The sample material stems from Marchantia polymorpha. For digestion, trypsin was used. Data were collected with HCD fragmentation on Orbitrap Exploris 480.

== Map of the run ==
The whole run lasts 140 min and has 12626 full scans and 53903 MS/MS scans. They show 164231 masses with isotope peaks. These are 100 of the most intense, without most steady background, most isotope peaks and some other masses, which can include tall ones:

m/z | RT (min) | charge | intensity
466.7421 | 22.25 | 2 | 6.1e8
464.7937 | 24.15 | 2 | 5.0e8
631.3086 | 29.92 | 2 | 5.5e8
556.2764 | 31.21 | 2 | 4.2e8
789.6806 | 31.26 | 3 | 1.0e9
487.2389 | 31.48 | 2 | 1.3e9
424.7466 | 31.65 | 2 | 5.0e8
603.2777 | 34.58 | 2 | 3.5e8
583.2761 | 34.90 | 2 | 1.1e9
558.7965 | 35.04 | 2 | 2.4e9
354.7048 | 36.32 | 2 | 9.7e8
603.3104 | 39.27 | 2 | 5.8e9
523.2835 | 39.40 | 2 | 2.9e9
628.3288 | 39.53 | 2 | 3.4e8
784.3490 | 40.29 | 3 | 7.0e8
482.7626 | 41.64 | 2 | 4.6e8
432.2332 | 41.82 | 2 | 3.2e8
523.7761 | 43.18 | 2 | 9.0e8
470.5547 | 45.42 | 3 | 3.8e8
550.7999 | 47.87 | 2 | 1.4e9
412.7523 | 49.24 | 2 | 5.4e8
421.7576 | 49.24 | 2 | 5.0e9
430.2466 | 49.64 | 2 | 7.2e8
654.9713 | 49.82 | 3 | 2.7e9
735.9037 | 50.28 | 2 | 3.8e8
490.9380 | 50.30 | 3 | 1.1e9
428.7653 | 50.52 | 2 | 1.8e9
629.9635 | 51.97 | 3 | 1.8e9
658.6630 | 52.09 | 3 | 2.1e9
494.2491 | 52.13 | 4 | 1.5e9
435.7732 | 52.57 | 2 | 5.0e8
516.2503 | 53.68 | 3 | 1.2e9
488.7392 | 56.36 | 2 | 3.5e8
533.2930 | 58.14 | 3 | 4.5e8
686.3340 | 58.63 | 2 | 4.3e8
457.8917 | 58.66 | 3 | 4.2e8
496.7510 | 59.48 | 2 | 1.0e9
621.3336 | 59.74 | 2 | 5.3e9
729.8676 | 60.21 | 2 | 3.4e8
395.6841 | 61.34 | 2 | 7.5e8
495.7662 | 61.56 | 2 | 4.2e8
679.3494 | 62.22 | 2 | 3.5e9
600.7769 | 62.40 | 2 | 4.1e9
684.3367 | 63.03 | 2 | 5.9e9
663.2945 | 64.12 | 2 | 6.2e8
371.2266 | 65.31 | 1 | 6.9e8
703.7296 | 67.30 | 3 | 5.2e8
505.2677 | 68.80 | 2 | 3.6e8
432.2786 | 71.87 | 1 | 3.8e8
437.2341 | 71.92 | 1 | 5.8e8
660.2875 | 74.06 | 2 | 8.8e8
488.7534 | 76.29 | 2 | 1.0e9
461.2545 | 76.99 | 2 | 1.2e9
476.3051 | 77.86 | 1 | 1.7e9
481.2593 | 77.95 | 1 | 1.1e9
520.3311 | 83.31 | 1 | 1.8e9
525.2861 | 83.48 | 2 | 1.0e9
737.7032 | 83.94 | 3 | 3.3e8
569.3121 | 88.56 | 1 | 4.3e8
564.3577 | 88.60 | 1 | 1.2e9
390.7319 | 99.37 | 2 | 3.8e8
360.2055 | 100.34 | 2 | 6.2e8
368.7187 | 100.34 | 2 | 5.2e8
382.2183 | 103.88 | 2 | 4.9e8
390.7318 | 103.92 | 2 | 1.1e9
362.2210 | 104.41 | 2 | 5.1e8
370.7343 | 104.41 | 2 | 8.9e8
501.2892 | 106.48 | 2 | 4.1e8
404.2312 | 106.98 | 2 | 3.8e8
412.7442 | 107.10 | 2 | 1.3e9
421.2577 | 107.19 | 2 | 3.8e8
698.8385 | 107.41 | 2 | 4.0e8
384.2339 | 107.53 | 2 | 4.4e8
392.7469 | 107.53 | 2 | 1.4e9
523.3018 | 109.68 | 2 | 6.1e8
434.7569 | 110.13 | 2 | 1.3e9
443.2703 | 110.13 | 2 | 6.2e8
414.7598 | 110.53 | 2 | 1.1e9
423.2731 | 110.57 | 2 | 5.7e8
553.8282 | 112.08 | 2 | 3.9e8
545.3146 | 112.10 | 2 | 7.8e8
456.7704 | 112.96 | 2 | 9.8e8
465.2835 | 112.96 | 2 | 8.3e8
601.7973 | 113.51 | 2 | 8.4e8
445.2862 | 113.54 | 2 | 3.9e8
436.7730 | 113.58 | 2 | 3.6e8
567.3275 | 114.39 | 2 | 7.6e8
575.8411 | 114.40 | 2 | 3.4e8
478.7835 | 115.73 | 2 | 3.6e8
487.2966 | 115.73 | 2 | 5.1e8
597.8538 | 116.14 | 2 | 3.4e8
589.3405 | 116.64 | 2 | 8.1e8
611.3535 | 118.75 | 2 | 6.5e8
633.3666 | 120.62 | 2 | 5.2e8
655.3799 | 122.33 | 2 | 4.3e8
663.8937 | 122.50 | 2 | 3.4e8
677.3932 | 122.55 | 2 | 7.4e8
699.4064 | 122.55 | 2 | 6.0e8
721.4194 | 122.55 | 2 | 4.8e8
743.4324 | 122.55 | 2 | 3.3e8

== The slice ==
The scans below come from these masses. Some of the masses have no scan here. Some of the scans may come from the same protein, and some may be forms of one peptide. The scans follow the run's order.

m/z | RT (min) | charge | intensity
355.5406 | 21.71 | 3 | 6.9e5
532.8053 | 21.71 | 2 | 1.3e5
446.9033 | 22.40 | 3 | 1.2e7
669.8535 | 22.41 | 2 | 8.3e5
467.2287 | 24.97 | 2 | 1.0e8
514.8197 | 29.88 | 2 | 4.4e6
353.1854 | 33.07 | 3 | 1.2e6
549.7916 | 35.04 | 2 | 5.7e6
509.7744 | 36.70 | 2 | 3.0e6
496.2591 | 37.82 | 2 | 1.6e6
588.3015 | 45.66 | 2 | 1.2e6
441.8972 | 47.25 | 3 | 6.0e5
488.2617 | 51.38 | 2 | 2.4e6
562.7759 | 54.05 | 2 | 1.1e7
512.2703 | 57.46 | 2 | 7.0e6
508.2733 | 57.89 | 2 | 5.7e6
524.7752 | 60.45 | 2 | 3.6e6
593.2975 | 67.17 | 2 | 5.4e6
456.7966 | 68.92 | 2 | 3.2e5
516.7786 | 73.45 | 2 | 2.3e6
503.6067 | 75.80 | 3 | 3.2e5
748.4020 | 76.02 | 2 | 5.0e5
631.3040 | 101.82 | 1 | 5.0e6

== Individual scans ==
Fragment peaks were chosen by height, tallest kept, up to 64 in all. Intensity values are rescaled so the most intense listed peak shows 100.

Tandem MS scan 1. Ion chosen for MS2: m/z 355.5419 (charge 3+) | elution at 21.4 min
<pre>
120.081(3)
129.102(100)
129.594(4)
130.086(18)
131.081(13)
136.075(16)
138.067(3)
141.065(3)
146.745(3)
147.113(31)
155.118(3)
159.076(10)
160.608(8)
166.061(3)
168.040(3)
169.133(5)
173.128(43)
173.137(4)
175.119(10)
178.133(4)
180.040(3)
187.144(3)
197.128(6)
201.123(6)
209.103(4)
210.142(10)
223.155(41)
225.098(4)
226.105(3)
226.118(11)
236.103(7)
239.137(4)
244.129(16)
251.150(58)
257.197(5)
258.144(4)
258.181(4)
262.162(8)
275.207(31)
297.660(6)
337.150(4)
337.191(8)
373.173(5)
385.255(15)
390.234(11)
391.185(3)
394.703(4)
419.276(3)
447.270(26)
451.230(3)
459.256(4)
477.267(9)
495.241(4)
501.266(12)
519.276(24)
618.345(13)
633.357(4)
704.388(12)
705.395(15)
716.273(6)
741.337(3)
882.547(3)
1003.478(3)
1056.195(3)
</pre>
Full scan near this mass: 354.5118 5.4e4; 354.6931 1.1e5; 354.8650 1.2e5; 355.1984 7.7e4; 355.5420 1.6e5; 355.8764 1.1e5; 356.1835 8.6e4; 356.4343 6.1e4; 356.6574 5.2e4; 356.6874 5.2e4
Identified fragments: 129.102 = y1-H2O, 129.594 = y2-NH3^2, 130.086 = y1-NH3, 147.113 = y1, 223.155 = a2, 251.150 = b2, 257.197 = y2-H2O, 258.181 = y2-NH3, 275.207 = y2, 373.173 = internal-EDK, 390.234 = y3, 419.276 = a4, 447.270 = b4, 501.266 = y4-H2O, 519.276 = y4, 618.345 = y5
Candidates, best first:
* HIPVVEDKK, probability 99%
Protein: CBS domain-containing protein (AXG93_4751s1240, A0A176VE52)

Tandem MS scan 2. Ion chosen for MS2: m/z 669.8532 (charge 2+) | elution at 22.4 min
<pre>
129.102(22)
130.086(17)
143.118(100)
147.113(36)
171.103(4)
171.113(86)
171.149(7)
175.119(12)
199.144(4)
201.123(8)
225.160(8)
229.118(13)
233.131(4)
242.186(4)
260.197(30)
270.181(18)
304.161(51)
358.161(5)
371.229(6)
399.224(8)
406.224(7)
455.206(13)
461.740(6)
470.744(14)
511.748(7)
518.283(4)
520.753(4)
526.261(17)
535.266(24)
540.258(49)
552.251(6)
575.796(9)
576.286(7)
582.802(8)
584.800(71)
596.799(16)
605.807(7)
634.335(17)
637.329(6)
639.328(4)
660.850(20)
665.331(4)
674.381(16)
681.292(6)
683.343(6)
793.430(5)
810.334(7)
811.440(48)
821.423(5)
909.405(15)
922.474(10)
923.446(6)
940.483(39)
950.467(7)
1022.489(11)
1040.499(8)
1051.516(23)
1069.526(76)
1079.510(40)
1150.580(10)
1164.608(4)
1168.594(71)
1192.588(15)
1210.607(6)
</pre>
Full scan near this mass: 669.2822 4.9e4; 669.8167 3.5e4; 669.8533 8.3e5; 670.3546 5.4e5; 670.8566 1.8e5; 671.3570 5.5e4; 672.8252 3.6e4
Identified fragments: 129.102 = y1-H2O, 130.086 = y1-NH3, 143.118 = a2, 147.113 = y1, 171.113 = b2, 171.149 = internal-VV-CO, 199.144 = internal-VV, 201.123 = internal-VE-CO, 229.118 = internal-VE, 242.186 = a3, 260.197 = y2, 270.181 = b3, 358.161 = internal-VEE, 371.229 = y3-H2O, 399.224 = b4, 406.224 = y6^2, 461.740 = y7-H2O^2, 470.744 = y7^2, 518.283 = y4, 526.261 = y8-H2O^2, 535.266 = y8^2, 540.258 = b9^2, 552.251 = internal-EEHR, 575.796 = y9-H2O^2, 576.286 = y9-NH3^2, 584.800 = y9^2, 596.799 = b10^2, 634.335 = y10^2, 660.850 = parent-H2O^2, 674.381 = y5, 793.430 = y6-H2O, 811.440 = y6, 821.423 = b7, 922.474 = y7-H2O, 940.483 = y7, 950.467 = b8, 1051.516 = y8-H2O, 1069.526 = y8, 1079.510 = b9, 1150.580 = y9-H2O, 1168.594 = y9, 1192.588 = b10
Candidates, best first:
* AVVEEHREELK, probability 99%
Protein: CBS domain-containing protein (AXG93_4751s1240, A0A176VE52)

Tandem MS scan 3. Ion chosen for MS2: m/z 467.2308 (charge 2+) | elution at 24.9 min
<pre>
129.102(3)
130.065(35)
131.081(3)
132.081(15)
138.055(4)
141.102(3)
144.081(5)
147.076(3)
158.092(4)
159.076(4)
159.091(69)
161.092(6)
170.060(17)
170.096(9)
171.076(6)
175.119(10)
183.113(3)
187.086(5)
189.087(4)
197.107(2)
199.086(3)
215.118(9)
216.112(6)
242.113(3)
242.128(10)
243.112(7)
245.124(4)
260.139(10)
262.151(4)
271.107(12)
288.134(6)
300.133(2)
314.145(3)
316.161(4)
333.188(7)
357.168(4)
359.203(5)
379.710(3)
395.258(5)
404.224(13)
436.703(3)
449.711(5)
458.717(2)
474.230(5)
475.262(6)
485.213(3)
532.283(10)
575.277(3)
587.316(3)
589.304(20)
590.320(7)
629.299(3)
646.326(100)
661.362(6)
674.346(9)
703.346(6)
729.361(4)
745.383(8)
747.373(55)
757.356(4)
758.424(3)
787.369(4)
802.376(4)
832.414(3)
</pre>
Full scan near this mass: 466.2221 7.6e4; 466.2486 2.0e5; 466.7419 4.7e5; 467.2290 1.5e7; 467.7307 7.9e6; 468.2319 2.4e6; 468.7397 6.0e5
Identified fragments: 158.092 = y1-NH3, 161.092 = a2, 171.076 = b2-H2O, 175.119 = y1, 189.087 = b2, 242.113 = b3-H2O, 359.203 = y3, 458.717 = parent-NH3^2, 474.230 = y4, 587.316 = y5, 674.346 = y6, 745.383 = y7, 832.414 = y8
Candidates, best first:
* TSASIDSPR, probability 90%
Protein: Rab-GAP TBC domain-containing protein (AXG93_1054s1580, A0A176WPY1)

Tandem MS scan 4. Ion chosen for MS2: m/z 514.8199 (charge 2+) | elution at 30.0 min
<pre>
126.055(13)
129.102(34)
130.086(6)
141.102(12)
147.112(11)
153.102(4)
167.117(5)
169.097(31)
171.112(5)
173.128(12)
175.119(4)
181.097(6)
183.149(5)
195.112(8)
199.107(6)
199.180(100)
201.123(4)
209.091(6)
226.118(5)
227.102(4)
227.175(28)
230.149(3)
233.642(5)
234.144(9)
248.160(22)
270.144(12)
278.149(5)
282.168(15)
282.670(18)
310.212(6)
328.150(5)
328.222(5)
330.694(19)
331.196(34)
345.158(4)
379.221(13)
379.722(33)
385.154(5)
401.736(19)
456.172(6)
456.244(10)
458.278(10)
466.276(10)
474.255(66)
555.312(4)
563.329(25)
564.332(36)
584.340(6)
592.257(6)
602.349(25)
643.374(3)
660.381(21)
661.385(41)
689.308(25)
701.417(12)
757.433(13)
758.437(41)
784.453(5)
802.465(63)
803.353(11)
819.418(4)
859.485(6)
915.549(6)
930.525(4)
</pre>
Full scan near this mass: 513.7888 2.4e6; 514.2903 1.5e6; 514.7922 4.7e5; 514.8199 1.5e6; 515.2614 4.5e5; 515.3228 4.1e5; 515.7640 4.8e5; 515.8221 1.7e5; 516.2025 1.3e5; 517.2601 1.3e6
Identified fragments: 129.102 = y1-H2O, 130.086 = y1-NH3, 147.112 = y1, 173.128 = internal-TV-CO, 199.107 = internal-PE-CO, 199.180 = a2, 201.123 = internal-TV, 209.091 = internal-PE-H2O, 227.102 = internal-PE, 227.175 = b2, 230.149 = y2-H2O, 248.160 = y2, 310.212 = b3-H2O, 328.150 = internal-PET, 328.222 = b3, 401.736 = y7^2, 456.244 = y4-H2O, 458.278 = y8^2, 474.255 = y4, 584.340 = y5-H2O, 602.349 = y5, 701.417 = y6, 784.453 = y7-H2O, 802.465 = y7, 915.549 = y8
Candidates, best first:
* LITVKPETK, probability 99%
Protein: CBS domain-containing protein (AXG93_4751s1240, A0A176VE52)

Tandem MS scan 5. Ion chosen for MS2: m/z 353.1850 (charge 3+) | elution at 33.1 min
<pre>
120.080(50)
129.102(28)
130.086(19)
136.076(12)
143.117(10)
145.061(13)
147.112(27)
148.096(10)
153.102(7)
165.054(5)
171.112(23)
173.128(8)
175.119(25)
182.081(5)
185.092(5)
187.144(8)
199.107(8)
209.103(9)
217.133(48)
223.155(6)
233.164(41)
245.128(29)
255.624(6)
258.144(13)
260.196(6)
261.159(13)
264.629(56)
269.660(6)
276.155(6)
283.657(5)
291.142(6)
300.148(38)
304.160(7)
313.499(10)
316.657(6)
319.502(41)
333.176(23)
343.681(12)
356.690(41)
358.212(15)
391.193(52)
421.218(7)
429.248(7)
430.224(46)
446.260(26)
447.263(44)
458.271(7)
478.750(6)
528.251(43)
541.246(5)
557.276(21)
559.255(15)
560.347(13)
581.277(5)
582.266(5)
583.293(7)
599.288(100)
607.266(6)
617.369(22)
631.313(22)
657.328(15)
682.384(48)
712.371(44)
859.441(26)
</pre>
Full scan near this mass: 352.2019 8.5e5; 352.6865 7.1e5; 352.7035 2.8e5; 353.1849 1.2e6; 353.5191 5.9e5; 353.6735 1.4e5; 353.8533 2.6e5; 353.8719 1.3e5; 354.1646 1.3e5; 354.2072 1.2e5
Identified fragments: 120.080 = imm F, 171.112 = a2, 175.119 = y1, 199.107 = b2, 209.103 = internal-AH, 217.133 = internal-PF-CO, 233.164 = internal-FL-CO, 245.128 = internal-PF, 255.624 = y4-H2O^2, 261.159 = internal-FL, 264.629 = y4^2, 291.142 = y5-H2O^2, 300.148 = y5^2, 304.160 = y2, 319.502 = y8^3, 356.690 = y6^2, 358.212 = internal-PFL, 391.193 = y3, 421.218 = y7-H2O^2, 429.248 = internal-PFLA, 430.224 = y7^2, 478.750 = y8^2, 528.251 = y4, 581.277 = y5-H2O, 582.266 = y5-NH3, 599.288 = y5, 712.371 = y6, 859.441 = y7
Candidates, best first:
* TPFLAHSER, probability 99%
Protein: Rab-GAP TBC domain-containing protein (AXG93_1054s1580, A0A176WPY1)

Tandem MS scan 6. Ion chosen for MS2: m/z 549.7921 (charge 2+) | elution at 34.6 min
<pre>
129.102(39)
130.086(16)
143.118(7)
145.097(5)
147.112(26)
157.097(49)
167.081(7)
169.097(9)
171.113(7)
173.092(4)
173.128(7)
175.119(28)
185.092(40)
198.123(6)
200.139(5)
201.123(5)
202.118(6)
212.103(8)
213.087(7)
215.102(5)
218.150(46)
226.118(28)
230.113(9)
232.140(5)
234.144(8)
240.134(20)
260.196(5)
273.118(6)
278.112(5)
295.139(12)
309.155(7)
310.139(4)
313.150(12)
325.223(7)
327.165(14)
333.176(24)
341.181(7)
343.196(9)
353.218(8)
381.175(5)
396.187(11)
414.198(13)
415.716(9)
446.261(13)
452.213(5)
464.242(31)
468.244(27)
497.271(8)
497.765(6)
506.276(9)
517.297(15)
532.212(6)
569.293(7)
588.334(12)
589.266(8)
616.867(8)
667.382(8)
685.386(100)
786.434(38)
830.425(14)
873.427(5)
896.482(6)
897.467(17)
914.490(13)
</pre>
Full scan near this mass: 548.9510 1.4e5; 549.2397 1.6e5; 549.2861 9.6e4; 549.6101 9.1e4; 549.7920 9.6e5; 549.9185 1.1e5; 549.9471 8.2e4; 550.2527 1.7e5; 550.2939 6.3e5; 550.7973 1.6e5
Identified fragments: 129.102 = y1-H2O, 130.086 = y1-NH3, 147.112 = y1, 157.097 = a2, 167.081 = b2-H2O, 169.097 = internal-PA, 185.092 = b2, 198.123 = internal-PQ-CO, 200.139 = y2-H2O, 201.123 = y2-NH3, 202.118 = internal-QT-CO, 212.103 = internal-QT-H2O, 218.150 = y2, 226.118 = internal-PQ, 230.113 = internal-QT, 240.134 = internal-PAA, 295.139 = b3-H2O, 309.155 = internal-PQT-H2O, 313.150 = b3, 327.165 = internal-PQT, 333.176 = y3, 341.181 = internal-TPAA, 343.196 = y7^2, 353.218 = internal-PAAI, 396.187 = b4-H2O, 414.198 = b4, 446.261 = y4, 468.244 = internal-PAAID, 497.271 = y10-H2O^2, 497.765 = y10-NH3^2, 506.276 = y10^2, 517.297 = y5, 588.334 = y6, 667.382 = y7-H2O, 685.386 = y7, 786.434 = y8, 896.482 = y9-H2O, 897.467 = y9-NH3, 914.490 = y9
Candidates, best first:
* SPQTPAAIDAK, probability 99%
Protein: Rab-GAP TBC domain-containing protein (AXG93_1054s1580, A0A176WPY1)

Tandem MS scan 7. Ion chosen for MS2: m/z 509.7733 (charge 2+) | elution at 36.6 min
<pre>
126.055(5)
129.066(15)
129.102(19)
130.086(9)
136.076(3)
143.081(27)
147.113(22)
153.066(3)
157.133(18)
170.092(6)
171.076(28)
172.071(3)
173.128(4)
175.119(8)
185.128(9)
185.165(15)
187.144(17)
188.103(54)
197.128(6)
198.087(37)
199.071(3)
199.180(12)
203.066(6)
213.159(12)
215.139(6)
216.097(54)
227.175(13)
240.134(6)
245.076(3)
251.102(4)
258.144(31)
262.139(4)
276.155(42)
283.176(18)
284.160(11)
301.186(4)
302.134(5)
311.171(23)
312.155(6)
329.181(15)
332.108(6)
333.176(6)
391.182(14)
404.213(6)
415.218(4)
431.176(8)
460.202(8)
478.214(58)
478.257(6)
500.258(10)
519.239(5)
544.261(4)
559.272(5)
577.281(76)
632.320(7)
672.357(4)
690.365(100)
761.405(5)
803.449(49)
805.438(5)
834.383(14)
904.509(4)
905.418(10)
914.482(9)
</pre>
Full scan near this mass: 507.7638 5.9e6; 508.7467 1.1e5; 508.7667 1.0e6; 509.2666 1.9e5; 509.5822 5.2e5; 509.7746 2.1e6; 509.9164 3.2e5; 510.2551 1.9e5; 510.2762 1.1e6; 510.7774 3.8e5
Identified fragments: 129.102 = y1-H2O, 130.086 = y1-NH3, 147.113 = y1, 185.165 = internal-IV-CO, 187.144 = internal-TI-CO, 188.103 = a2, 197.128 = internal-TI-H2O, 198.087 = b2-H2O, 199.071 = b2-NH3, 199.180 = internal-II-CO, 203.066 = internal-SD, 213.159 = internal-IV, 215.139 = internal-TI, 216.097 = b2, 227.175 = internal-II, 245.076 = internal-DE, 258.144 = y2-H2O, 276.155 = y2, 301.186 = a3, 302.134 = internal-VSD, 311.171 = b3-H2O, 312.155 = b3-NH3, 329.181 = b3, 332.108 = internal-SDE, 391.182 = y3, 415.218 = internal-IVSD, 431.176 = internal-VSDE, 460.202 = y4-H2O, 478.214 = y4, 559.272 = y5-H2O, 577.281 = y5, 672.357 = y6-H2O, 690.365 = y6, 803.449 = y7
Candidates, best first:
* NTIIVSDEK, probability 99%
Protein: Rab-GAP TBC domain-containing protein (AXG93_1054s1580, A0A176WPY1)

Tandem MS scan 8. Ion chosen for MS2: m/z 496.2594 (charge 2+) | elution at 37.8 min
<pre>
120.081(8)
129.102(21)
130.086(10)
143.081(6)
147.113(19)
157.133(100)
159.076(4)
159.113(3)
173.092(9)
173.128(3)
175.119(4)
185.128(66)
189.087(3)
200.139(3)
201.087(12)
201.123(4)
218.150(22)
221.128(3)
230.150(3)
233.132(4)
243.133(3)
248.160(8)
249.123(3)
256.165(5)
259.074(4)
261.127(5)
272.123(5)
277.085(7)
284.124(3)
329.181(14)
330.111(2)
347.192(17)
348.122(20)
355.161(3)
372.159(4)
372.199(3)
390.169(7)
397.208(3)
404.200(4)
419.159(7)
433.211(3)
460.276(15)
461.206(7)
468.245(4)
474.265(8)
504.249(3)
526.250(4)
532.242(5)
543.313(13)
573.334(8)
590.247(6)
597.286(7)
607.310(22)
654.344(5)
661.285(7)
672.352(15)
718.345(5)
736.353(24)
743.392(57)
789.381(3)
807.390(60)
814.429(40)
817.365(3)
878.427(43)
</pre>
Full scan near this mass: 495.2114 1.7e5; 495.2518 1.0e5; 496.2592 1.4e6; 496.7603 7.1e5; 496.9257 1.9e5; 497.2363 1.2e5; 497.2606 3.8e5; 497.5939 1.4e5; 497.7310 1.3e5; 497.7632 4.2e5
Identified fragments: 129.102 = y1-H2O, 130.086 = y1-NH3, 143.081 = internal-AA, 147.113 = y1, 157.133 = a2, 173.092 = internal-AE-CO, 185.128 = b2, 200.139 = y2-H2O, 201.087 = internal-AE, 201.123 = y2-NH3, 218.150 = y2, 233.132 = internal-M[+15.9949]I-CO, 243.133 = internal-IE, 256.165 = b3, 259.074 = internal-EM[+15.9949]-H2O, 261.127 = internal-M[+15.9949]I, 272.123 = internal-AAE, 277.085 = internal-EM[+15.9949], 329.181 = y3-H2O, 330.111 = internal-AEM[+15.9949]-H2O, 347.192 = y3, 348.122 = internal-AEM[+15.9949], 372.159 = internal-EM[+15.9949]I-H2O, 372.199 = y7-CH4SO^2, 390.169 = internal-EM[+15.9949]I, 404.200 = y7^2, 419.159 = internal-AAEM[+15.9949], 460.276 = y4, 461.206 = internal-AEM[+15.9949]I, 468.245 = b5-CH4SO, 504.249 = a5, 532.242 = b5, 543.313 = y5-CH4SO, 607.310 = y5, 672.352 = y6-CH4SO, 718.345 = y6-H2O, 736.353 = y6, 743.392 = y7-CH4SO, 789.381 = y7-H2O, 807.390 = y7, 814.429 = y8-CH4SO, 878.427 = y8
Candidates, best first:
* LAAEM[+15.9949]IEAK, probability 99%
Protein: Rab-GAP TBC domain-containing protein (AXG93_1054s1580, A0A176WPY1)

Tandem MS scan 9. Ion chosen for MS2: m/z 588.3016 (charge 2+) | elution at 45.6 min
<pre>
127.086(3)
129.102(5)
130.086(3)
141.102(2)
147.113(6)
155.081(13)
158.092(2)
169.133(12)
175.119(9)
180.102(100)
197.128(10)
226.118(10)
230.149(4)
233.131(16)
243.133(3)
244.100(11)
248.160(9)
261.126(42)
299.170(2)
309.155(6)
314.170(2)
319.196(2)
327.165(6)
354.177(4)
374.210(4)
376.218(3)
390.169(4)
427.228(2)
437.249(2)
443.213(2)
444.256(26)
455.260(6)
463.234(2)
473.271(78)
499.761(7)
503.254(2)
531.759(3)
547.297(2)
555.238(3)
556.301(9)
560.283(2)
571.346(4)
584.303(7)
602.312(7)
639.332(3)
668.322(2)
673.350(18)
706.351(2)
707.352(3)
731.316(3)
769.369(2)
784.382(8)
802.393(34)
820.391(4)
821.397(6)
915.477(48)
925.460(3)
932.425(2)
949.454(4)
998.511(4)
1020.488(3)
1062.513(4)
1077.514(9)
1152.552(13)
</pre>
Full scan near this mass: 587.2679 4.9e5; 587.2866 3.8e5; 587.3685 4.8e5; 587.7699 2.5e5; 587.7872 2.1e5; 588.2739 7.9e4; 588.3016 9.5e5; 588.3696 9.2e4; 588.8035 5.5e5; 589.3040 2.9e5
Identified fragments: 127.086 = internal-PG-CO, 129.102 = y1-H2O, 130.086 = y1-NH3, 147.113 = y1, 155.081 = internal-PG, 197.128 = b2-CH4SO, 226.118 = internal-PGA, 230.149 = y2-H2O, 233.131 = a2, 243.133 = internal-IE, 248.160 = y2, 261.126 = b2, 314.170 = internal-IEA, 319.196 = y3, 327.165 = internal-PGAT, 374.210 = b3, 376.218 = y4, 390.169 = internal-M[+15.9949]IE, 443.213 = internal-IEAE, 455.260 = y5-H2O, 473.271 = y5, 499.761 = y10-CH4SO^2, 503.254 = b4, 531.759 = y10^2, 556.301 = parent-CH4SO^2, 584.303 = y6-H2O, 602.312 = y6, 639.332 = b6-CH4SO, 673.350 = y7, 784.382 = y8-H2O, 802.393 = y8, 915.477 = y9, 998.511 = y10-CH4SO, 1062.513 = y10
Candidates, best first:
* IM[+15.9949]IEAEPGATK, probability 99%
Protein: Rab-GAP TBC domain-containing protein (AXG93_1054s1580, A0A176WPY1)

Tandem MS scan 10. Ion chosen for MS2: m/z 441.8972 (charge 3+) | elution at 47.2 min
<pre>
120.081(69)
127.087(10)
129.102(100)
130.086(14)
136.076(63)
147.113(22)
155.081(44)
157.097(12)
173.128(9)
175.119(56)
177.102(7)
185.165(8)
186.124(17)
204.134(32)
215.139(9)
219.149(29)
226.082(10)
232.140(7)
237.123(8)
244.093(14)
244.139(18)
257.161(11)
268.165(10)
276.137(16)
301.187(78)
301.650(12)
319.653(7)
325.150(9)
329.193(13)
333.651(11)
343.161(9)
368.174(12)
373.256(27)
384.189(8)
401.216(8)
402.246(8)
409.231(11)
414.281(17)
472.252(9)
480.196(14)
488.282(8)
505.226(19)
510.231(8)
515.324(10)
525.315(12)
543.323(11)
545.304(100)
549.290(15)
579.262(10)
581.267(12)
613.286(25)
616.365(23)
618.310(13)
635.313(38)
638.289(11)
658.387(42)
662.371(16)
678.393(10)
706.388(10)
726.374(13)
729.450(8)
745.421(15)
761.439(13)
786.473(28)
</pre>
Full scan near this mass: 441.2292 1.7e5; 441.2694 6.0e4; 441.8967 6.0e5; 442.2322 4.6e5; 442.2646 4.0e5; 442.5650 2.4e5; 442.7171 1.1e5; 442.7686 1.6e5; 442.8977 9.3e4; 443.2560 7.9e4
Identified fragments: 175.119 = y1, 257.161 = y2-NH3, 276.137 = b2, 333.651 = b6^2, 373.256 = y3, 480.196 = b4, 488.282 = y4, 545.304 = y5, 579.262 = b5, 658.387 = y6, 745.421 = y7
Candidates, best first:
* M[+15.9949]KGM[+15.9949]VSIGDVVR, probability 99%
Protein: CBS domain-containing protein (AXG93_4751s1240, A0A176VE52)

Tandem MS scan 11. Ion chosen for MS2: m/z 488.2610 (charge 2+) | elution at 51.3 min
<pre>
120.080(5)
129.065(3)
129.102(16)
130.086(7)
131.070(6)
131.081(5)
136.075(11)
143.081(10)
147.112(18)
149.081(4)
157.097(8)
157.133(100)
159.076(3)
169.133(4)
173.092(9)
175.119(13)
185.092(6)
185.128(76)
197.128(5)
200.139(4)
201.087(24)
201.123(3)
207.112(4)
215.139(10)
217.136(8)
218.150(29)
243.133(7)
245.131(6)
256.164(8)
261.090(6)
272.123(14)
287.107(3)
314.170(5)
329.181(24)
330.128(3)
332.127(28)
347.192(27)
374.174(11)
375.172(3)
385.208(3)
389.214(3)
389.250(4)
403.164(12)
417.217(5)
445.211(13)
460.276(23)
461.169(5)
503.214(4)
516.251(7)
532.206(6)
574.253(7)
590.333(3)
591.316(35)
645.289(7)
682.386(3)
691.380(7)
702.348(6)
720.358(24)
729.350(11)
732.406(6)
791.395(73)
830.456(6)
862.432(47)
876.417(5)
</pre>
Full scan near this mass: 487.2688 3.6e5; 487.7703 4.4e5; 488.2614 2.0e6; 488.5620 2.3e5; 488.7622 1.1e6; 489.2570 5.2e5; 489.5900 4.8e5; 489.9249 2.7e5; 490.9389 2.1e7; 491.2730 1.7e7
Relative to scan 8, the neutral mass is about 16.00 Da lighter. The peaks in common include scan 8's b2, b3, y1, y2, y3 and y4. Moved by the same mass: scan 8's b5 to 516.251, y5 to 591.316, y6 to 720.358, y7 to 791.395, y8 to 862.432.
Identified fragments: 129.102 = y1-H2O, 130.086 = y1-NH3, 143.081 = internal-AA, 147.112 = y1, 157.133 = a2, 173.092 = internal-AE-CO, 185.128 = b2, 200.139 = y2-H2O, 201.087 = internal-AE, 201.123 = y2-NH3, 215.139 = internal-IE-CO, 217.136 = internal-MI-CO, 218.150 = y2, 243.133 = internal-IE, 245.131 = internal-MI, 256.164 = b3, 261.090 = internal-EM, 272.123 = internal-AAE, 314.170 = internal-IEA, 329.181 = y3-H2O, 332.127 = internal-AEM, 347.192 = y3, 374.174 = internal-EMI, 385.208 = b4, 403.164 = internal-AAEM, 445.211 = internal-AEMI, 460.276 = y4, 503.214 = internal-EMIE, 516.251 = b5, 591.316 = y5, 702.348 = y6-H2O, 720.358 = y6, 791.395 = y7, 862.432 = y8
Candidates, best first:
* LAAEMIEAK, probability 99%
Protein: Rab-GAP TBC domain-containing protein (AXG93_1054s1580, A0A176WPY1)

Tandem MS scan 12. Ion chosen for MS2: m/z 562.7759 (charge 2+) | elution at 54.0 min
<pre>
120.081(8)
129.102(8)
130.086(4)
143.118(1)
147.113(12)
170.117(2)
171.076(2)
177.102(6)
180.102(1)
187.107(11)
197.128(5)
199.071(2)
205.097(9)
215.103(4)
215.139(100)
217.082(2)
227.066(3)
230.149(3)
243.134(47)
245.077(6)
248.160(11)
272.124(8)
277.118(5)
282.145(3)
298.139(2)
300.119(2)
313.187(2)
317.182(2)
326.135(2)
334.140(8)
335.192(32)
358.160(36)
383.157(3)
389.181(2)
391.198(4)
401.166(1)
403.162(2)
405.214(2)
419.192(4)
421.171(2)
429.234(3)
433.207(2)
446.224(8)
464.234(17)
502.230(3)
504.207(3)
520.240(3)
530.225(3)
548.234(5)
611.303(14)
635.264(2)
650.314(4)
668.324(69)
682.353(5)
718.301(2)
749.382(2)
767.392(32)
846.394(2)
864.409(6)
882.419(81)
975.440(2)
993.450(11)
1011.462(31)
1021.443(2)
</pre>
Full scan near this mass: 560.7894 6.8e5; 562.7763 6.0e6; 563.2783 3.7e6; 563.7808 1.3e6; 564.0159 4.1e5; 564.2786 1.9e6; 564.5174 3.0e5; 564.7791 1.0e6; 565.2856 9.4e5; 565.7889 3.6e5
Identified fragments: 120.081 = imm F, 129.102 = y1-H2O, 130.086 = y1-NH3, 147.113 = y1, 177.102 = internal-GF-CO, 187.107 = internal-DV-CO, 199.071 = internal-ES-H2O, 205.097 = internal-GF, 215.103 = internal-DV, 215.139 = a2, 217.082 = internal-ES, 227.066 = internal-ED-H2O, 230.149 = y2-H2O, 243.134 = b2, 245.077 = internal-ED, 248.160 = y2, 272.124 = internal-DVG, 277.118 = internal-FE, 317.182 = y3-H2O, 334.140 = internal-GFE, 335.192 = y3, 358.160 = b3, 401.166 = internal-EDVG, 419.192 = internal-DVGF, 421.171 = internal-GFES, 433.207 = internal-VGFE, 446.224 = y4-H2O, 464.234 = y4, 611.303 = y5, 650.314 = y6-H2O, 668.324 = y6, 749.382 = y7-H2O, 767.392 = y7, 864.409 = y8-H2O, 882.419 = y8, 993.450 = y9-H2O, 1011.462 = y9
Candidates, best first:
* LEDVGFESTK, probability 99%
Protein: CBS domain-containing protein (AXG93_4751s1240, A0A176VE52)

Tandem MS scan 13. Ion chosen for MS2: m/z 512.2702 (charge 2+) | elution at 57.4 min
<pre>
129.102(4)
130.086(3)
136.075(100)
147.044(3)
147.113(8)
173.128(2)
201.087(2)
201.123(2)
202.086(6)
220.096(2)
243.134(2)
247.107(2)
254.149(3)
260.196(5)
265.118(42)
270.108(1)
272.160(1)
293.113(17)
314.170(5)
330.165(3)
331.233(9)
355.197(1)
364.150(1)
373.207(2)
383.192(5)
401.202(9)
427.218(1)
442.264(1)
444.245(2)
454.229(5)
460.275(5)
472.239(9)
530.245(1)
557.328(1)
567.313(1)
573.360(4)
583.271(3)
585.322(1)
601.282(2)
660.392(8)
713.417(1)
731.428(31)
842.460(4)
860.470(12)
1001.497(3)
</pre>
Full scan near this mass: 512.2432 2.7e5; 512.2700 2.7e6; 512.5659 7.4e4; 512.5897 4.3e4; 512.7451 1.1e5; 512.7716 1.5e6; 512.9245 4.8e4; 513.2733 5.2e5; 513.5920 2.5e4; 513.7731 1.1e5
Identified fragments: 129.102 = y1-H2O, 130.086 = y1-NH3, 136.075 = imm Y, 147.113 = y1, 173.128 = internal-SL-CO, 201.087 = internal-EA, 201.123 = internal-SL, 243.134 = internal-LE, 254.149 = internal-ASL-H2O, 260.196 = y2, 265.118 = a2, 272.160 = internal-ASL, 293.113 = b2, 314.170 = internal-LEA, 330.165 = internal-SLE, 331.233 = y3, 364.150 = b3, 401.202 = internal-EASL, 442.264 = y4-H2O, 460.275 = y4, 573.360 = y5, 660.392 = y6, 713.417 = y7-H2O, 731.428 = y7, 842.460 = y8-H2O, 860.470 = y8
Candidates, best first:
* YEASLEAIK, probability 99%
Protein: Rab-GAP TBC domain-containing protein (AXG93_1054s1580, A0A176WPY1)

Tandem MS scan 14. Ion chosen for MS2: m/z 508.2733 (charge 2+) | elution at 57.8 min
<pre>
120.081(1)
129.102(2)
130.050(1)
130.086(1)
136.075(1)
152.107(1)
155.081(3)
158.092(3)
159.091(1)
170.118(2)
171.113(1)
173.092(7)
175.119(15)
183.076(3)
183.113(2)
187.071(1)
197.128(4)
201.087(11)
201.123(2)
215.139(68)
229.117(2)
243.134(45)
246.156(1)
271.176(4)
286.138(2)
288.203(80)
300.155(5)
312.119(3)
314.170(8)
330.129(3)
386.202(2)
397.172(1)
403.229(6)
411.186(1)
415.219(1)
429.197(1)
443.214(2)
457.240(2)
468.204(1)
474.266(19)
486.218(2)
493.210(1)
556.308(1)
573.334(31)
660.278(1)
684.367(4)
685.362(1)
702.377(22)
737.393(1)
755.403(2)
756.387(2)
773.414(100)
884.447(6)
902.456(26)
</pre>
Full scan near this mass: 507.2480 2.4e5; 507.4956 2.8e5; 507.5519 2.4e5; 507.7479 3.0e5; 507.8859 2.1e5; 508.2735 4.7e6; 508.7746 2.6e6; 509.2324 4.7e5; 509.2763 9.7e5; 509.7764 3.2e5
Identified fragments: 158.092 = y1-NH3, 171.113 = internal-VA, 173.092 = internal-EA-CO, 175.119 = y1, 183.076 = internal-EA-H2O, 187.071 = internal-AD, 201.087 = internal-EA, 201.123 = internal-EV-CO, 215.139 = a2, 229.117 = internal-EV, 243.134 = b2, 271.176 = y2-NH3, 286.138 = internal-VAD, 288.203 = y2, 300.155 = internal-AEV, 312.119 = internal-EAE-H2O, 314.170 = b3, 330.129 = internal-EAE, 386.202 = y3-NH3, 403.229 = y3, 415.219 = a4, 429.197 = internal-EAEV, 443.214 = b4, 457.240 = y4-NH3, 474.266 = y4, 556.308 = y5-NH3, 573.334 = y5, 684.367 = y6-H2O, 702.377 = y6, 755.403 = y7-H2O, 756.387 = y7-NH3, 773.414 = y7, 884.447 = y8-H2O, 902.456 = y8
Candidates, best first:
* LEAEVADLR, probability 99%
Protein: Rab-GAP TBC domain-containing protein (AXG93_1054s1580, A0A176WPY1)

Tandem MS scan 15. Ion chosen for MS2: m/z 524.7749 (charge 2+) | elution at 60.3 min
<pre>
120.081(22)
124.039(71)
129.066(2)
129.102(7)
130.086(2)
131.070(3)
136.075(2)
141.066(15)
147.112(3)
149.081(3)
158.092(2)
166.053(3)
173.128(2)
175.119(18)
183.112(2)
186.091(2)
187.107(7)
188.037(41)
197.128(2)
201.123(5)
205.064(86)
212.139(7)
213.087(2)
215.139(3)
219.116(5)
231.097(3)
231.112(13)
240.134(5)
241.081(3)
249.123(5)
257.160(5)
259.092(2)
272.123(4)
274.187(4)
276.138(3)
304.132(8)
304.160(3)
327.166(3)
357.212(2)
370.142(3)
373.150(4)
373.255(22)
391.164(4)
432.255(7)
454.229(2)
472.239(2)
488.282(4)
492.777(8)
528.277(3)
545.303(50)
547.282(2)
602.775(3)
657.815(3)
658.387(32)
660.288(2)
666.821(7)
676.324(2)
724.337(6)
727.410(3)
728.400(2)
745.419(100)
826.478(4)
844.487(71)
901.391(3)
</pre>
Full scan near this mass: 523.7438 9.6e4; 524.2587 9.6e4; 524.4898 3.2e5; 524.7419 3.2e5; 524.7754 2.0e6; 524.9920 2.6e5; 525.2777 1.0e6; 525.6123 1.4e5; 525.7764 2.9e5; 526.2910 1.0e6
Against scan 10, the neutral mass is about 275.13 Da lighter. The peaks in common include scan 10's y1, y3, y4, y5, y6 and y7. Shifted by that mass: scan 10's b4 to 205.064 (b2 here), b5 to 304.132 (b3 here).
Identified fragments: 141.066 = b2-CH4SO, 158.092 = y1-NH3, 173.128 = internal-SI-CO, 175.119 = y1, 183.112 = internal-SI-H2O, 187.107 = internal-VS, 201.123 = internal-SI, 205.064 = b2, 240.134 = b3-CH4SO, 257.160 = y2-NH3, 272.123 = internal-GDV, 274.187 = y2, 276.138 = a3, 304.132 = b3, 327.166 = b4-CH4SO, 357.212 = internal-VSIG, 373.150 = b4-H2O, 373.255 = y3, 391.164 = b4, 488.282 = y4, 492.777 = parent-CH4SO^2, 528.277 = y5-NH3, 545.303 = y5, 658.387 = y6, 727.410 = y7-H2O, 745.419 = y7, 826.478 = y8-H2O, 844.487 = y8
Candidates, best first:
* GM[+15.9949]VSIGDVVR, probability 99%
Protein: CBS domain-containing protein (AXG93_4751s1240, A0A176VE52)

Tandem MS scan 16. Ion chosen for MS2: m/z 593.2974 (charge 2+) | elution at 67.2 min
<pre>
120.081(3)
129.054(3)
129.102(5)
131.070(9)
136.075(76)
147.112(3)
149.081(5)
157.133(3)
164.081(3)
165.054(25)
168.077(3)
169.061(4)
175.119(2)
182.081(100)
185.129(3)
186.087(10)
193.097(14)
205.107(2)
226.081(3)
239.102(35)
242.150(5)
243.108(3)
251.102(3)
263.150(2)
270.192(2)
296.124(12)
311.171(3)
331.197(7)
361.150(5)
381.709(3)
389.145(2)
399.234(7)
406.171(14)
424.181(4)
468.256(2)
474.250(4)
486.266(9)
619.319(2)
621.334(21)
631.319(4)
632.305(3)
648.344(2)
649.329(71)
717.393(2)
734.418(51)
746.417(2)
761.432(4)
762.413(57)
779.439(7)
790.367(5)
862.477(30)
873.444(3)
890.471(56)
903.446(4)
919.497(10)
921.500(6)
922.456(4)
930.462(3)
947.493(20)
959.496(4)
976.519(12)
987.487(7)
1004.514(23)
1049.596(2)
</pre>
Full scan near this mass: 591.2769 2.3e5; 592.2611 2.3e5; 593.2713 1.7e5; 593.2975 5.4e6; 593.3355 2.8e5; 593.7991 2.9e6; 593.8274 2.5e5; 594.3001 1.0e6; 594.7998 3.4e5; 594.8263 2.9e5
Identified fragments: 136.075 = imm Y, 182.081 = y1, 186.087 = internal-QG, 239.102 = y2, 242.150 = internal-IQ, 243.108 = internal-QGG, 251.102 = internal-SY, 270.192 = b2, 296.124 = y3, 381.709 = b6^2, 399.234 = b3, 406.171 = y4-H2O, 424.181 = y4, 468.256 = b4-H2O, 474.250 = b8^2, 486.266 = b4, 621.334 = a5, 631.319 = b5-H2O, 632.305 = b5-NH3, 649.329 = b5, 734.418 = a6, 762.413 = b6, 862.477 = a7, 873.444 = b7-NH3, 890.471 = b7, 919.497 = a8, 930.462 = b8-NH3, 947.493 = b8, 976.519 = a9, 987.487 = b9-NH3, 1004.514 = b9
Candidates, best first:
* RLESYIQGGY, probability 99%
Protein: CBS domain-containing protein (AXG93_4751s1240, A0A176VE52)

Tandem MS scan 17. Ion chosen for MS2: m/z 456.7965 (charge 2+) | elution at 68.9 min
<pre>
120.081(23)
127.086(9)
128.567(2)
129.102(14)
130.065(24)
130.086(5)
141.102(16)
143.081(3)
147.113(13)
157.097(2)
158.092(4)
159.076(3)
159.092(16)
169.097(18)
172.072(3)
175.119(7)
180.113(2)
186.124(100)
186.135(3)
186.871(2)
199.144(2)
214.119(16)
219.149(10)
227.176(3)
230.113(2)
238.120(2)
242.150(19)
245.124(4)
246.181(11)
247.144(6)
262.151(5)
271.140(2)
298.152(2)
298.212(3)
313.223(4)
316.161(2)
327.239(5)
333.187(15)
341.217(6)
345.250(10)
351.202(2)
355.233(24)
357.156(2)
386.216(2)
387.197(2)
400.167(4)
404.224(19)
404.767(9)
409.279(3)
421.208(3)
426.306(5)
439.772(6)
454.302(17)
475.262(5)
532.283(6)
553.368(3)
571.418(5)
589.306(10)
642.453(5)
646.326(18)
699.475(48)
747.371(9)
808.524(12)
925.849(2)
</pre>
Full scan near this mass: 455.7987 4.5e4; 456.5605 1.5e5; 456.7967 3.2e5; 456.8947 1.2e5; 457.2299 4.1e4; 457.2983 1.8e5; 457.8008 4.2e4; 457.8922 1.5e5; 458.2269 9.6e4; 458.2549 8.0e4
Identified fragments: 129.102 = y1-H2O, 130.086 = y1-NH3, 147.113 = y1, 186.124 = a2, 214.119 = b2, 242.150 = internal-GAL, 246.181 = y2, 271.140 = b3, 298.212 = internal-ALL, 327.239 = y3-H2O, 341.217 = internal-VGAL, 345.250 = y3, 355.233 = internal-GALL, 571.418 = y5, 642.453 = y6, 699.475 = y7
Candidates, best first:
* NVGALLVVK, probability 99%
Protein: CBS domain-containing protein (AXG93_4751s1240, A0A176VE52)

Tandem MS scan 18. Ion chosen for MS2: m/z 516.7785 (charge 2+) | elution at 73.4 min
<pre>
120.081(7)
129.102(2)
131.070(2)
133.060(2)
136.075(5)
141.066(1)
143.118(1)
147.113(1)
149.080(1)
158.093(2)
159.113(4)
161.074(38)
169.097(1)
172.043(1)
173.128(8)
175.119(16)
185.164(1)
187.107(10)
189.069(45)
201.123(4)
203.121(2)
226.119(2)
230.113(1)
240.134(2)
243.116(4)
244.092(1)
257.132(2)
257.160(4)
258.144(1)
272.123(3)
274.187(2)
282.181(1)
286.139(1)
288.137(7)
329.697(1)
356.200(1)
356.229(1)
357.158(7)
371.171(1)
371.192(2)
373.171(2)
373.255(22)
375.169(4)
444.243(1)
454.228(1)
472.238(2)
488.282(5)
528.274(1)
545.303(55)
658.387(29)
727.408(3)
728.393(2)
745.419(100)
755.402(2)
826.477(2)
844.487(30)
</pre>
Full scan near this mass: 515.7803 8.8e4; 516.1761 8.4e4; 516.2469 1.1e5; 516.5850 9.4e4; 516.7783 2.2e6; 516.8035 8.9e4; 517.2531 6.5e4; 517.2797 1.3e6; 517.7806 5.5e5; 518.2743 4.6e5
Against scan 15, this peptide measures about 15.99 Da lighter. The peaks in common include that scan's y1, y2, y3, y4, y5, y6, y7 and y8. Shifted by that mass: scan 15's b2 to 189.069, b3 to 288.137, b4 to 375.169.
Identified fragments: 158.093 = y1-NH3, 159.113 = internal-VS-CO, 161.074 = a2, 169.097 = internal-VS-H2O, 173.128 = internal-SI-CO, 175.119 = y1, 187.107 = internal-VS, 189.069 = b2, 201.123 = internal-SI, 240.134 = internal-SIG-H2O, 257.160 = y2-NH3, 258.144 = internal-SIG, 272.123 = internal-GDV, 274.187 = y2, 286.139 = internal-IGD, 288.137 = b3, 329.697 = y6^2, 356.229 = y3-NH3, 357.158 = b4-H2O, 371.192 = internal-GDVV, 373.171 = internal-SIGD, 373.255 = y3, 375.169 = b4, 488.282 = y4, 528.274 = y5-NH3, 545.303 = y5, 658.387 = y6, 727.408 = y7-H2O, 728.393 = y7-NH3, 745.419 = y7, 826.477 = y8-H2O, 844.487 = y8
Candidates, best first:
* GMVSIGDVVR, probability 99%
Protein: CBS domain-containing protein (AXG93_4751s1240, A0A176VE52)

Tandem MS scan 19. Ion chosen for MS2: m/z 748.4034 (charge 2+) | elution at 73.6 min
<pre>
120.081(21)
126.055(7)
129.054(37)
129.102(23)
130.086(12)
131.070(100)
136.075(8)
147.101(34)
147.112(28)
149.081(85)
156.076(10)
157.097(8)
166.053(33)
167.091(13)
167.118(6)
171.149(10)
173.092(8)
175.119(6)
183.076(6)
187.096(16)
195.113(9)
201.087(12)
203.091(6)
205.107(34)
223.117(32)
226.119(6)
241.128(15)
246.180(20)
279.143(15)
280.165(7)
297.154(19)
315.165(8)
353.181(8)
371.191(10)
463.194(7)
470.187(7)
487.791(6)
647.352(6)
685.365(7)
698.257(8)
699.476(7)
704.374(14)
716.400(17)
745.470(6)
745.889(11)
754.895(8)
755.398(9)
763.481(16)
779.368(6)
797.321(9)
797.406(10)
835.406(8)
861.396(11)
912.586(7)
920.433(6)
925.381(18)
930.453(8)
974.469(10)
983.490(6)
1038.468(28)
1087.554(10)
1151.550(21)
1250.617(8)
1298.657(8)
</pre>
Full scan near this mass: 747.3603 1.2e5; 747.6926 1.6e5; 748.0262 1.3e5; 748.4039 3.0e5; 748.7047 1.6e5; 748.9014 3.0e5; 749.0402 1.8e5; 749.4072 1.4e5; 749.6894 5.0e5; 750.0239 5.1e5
Compared with scan 17, the neutral mass is about 583.21 Da heavier. The peaks in common include scan 17's y1, y2 and y7. Shifted by that mass: that scan's b2 to 797.321 (b7 here).
Identified fragments: 129.102 = y1-H2O, 130.086 = y1-NH3, 147.112 = y1, 246.180 = y2, 463.194 = b9^2, 698.257 = b6, 699.476 = y7, 716.400 = parent-CH4SO^2, 797.321 = b7, 912.586 = y9, 925.381 = b9, 974.469 = b10-CH4SO, 1038.468 = b10, 1087.554 = b11-CH4SO, 1151.550 = b11, 1250.617 = b12
Candidates, best first:
* [-17.0265]-QM[+15.9949]TSHNVGALLVVK, probability 90%
Protein: CBS domain-containing protein (AXG93_4751s1240, A0A176VE52)

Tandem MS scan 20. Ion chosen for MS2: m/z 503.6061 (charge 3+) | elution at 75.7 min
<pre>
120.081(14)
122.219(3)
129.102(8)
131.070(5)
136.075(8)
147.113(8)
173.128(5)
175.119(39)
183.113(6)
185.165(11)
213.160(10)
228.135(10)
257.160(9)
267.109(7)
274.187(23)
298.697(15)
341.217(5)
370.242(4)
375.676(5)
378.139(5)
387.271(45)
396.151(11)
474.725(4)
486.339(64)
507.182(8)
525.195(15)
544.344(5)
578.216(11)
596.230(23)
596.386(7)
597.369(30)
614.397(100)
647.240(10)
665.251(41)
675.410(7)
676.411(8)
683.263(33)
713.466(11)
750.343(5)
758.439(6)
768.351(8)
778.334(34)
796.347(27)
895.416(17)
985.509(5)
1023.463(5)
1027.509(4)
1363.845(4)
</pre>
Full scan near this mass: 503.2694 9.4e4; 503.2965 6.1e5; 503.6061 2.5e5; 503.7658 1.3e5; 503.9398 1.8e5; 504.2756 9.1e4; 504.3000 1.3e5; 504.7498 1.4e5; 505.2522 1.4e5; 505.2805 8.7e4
Identified fragments: 175.119 = y1, 185.165 = internal-LV-CO, 213.160 = internal-LV, 228.135 = internal-VQ, 257.160 = y2-NH3, 267.109 = internal-EH, 274.187 = y2, 341.217 = internal-LVQ, 370.242 = y3-NH3, 378.139 = b3-H2O, 387.271 = y3, 396.151 = b3, 486.339 = y4, 507.182 = b4-H2O, 525.195 = b4, 578.216 = b5-H2O, 596.230 = b5, 597.369 = y5-NH3, 614.397 = y5, 665.251 = b6-H2O, 683.263 = b6, 713.466 = y6, 768.351 = a7, 778.334 = b7-H2O, 796.347 = b7, 895.416 = b8
Candidates, best first:
* EEHEASLVQVLVR, probability 99%
Protein: Rab-GAP TBC domain-containing protein (AXG93_1054s1580, A0A176WPY1)

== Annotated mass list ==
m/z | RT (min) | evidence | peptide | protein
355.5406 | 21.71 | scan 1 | HIPVVEDKK | CBS domain-containing protein (A0A176VE52)
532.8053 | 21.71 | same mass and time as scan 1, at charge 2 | HIPVVEDKK | CBS domain-containing protein (A0A176VE52)
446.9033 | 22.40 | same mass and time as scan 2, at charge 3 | AVVEEHREELK | CBS domain-containing protein (A0A176VE52)
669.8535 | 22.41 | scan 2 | AVVEEHREELK | CBS domain-containing protein (A0A176VE52)
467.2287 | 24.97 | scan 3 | TSASIDSPR | Rab-GAP TBC domain-containing protein (A0A176WPY1)
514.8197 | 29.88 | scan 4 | LITVKPETK | CBS domain-containing protein (A0A176VE52)
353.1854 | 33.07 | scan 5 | TPFLAHSER | Rab-GAP TBC domain-containing protein (A0A176WPY1)
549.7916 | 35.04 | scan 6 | SPQTPAAIDAK | Rab-GAP TBC domain-containing protein (A0A176WPY1)
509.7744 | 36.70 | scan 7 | NTIIVSDEK | Rab-GAP TBC domain-containing protein (A0A176WPY1)
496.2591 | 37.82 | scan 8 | LAAEM[+15.9949]IEAK | Rab-GAP TBC domain-containing protein (A0A176WPY1)
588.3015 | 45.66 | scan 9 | IM[+15.9949]IEAEPGATK | Rab-GAP TBC domain-containing protein (A0A176WPY1)
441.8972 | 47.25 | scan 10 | M[+15.9949]KGM[+15.9949]VSIGDVVR | CBS domain-containing protein (A0A176VE52)
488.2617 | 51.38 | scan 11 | LAAEMIEAK | Rab-GAP TBC domain-containing protein (A0A176WPY1)
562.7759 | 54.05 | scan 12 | LEDVGFESTK | CBS domain-containing protein (A0A176VE52)
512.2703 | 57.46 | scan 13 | YEASLEAIK | Rab-GAP TBC domain-containing protein (A0A176WPY1)
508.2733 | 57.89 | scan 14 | LEAEVADLR | Rab-GAP TBC domain-containing protein (A0A176WPY1)
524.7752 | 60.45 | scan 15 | GM[+15.9949]VSIGDVVR | CBS domain-containing protein (A0A176VE52)
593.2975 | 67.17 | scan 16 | RLESYIQGGY | CBS domain-containing protein (A0A176VE52)
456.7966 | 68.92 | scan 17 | NVGALLVVK | CBS domain-containing protein (A0A176VE52)
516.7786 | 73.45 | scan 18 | GMVSIGDVVR | CBS domain-containing protein (A0A176VE52)
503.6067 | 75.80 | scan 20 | EEHEASLVQVLVR | Rab-GAP TBC domain-containing protein (A0A176WPY1)
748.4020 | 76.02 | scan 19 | [-17.0265]-QM[+15.9949]TSHNVGALLVVK | CBS domain-containing protein (A0A176VE52)
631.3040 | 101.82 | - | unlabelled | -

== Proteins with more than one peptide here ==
- Scans 1, 2, 4, 10, 12, 15, 16, 17, 18 and 19: 9 peptides of CBS domain-containing protein (AXG93_4751s1240, A0A176VE52). These scans cover residues 39-48, 79-92, 134-142 and 157-198 of its 198 residues.
- Scans 3, 5, 6, 7, 8, 9, 11, 13, 14 and 20: 9 peptides of Rab-GAP TBC domain-containing protein (AXG93_1054s1580, A0A176WPY1). These scans cover residues 107-117, 605-613, 621-631, 722-730, 744-756, 780-797, 899-907 and 914-922 of its 966 residues.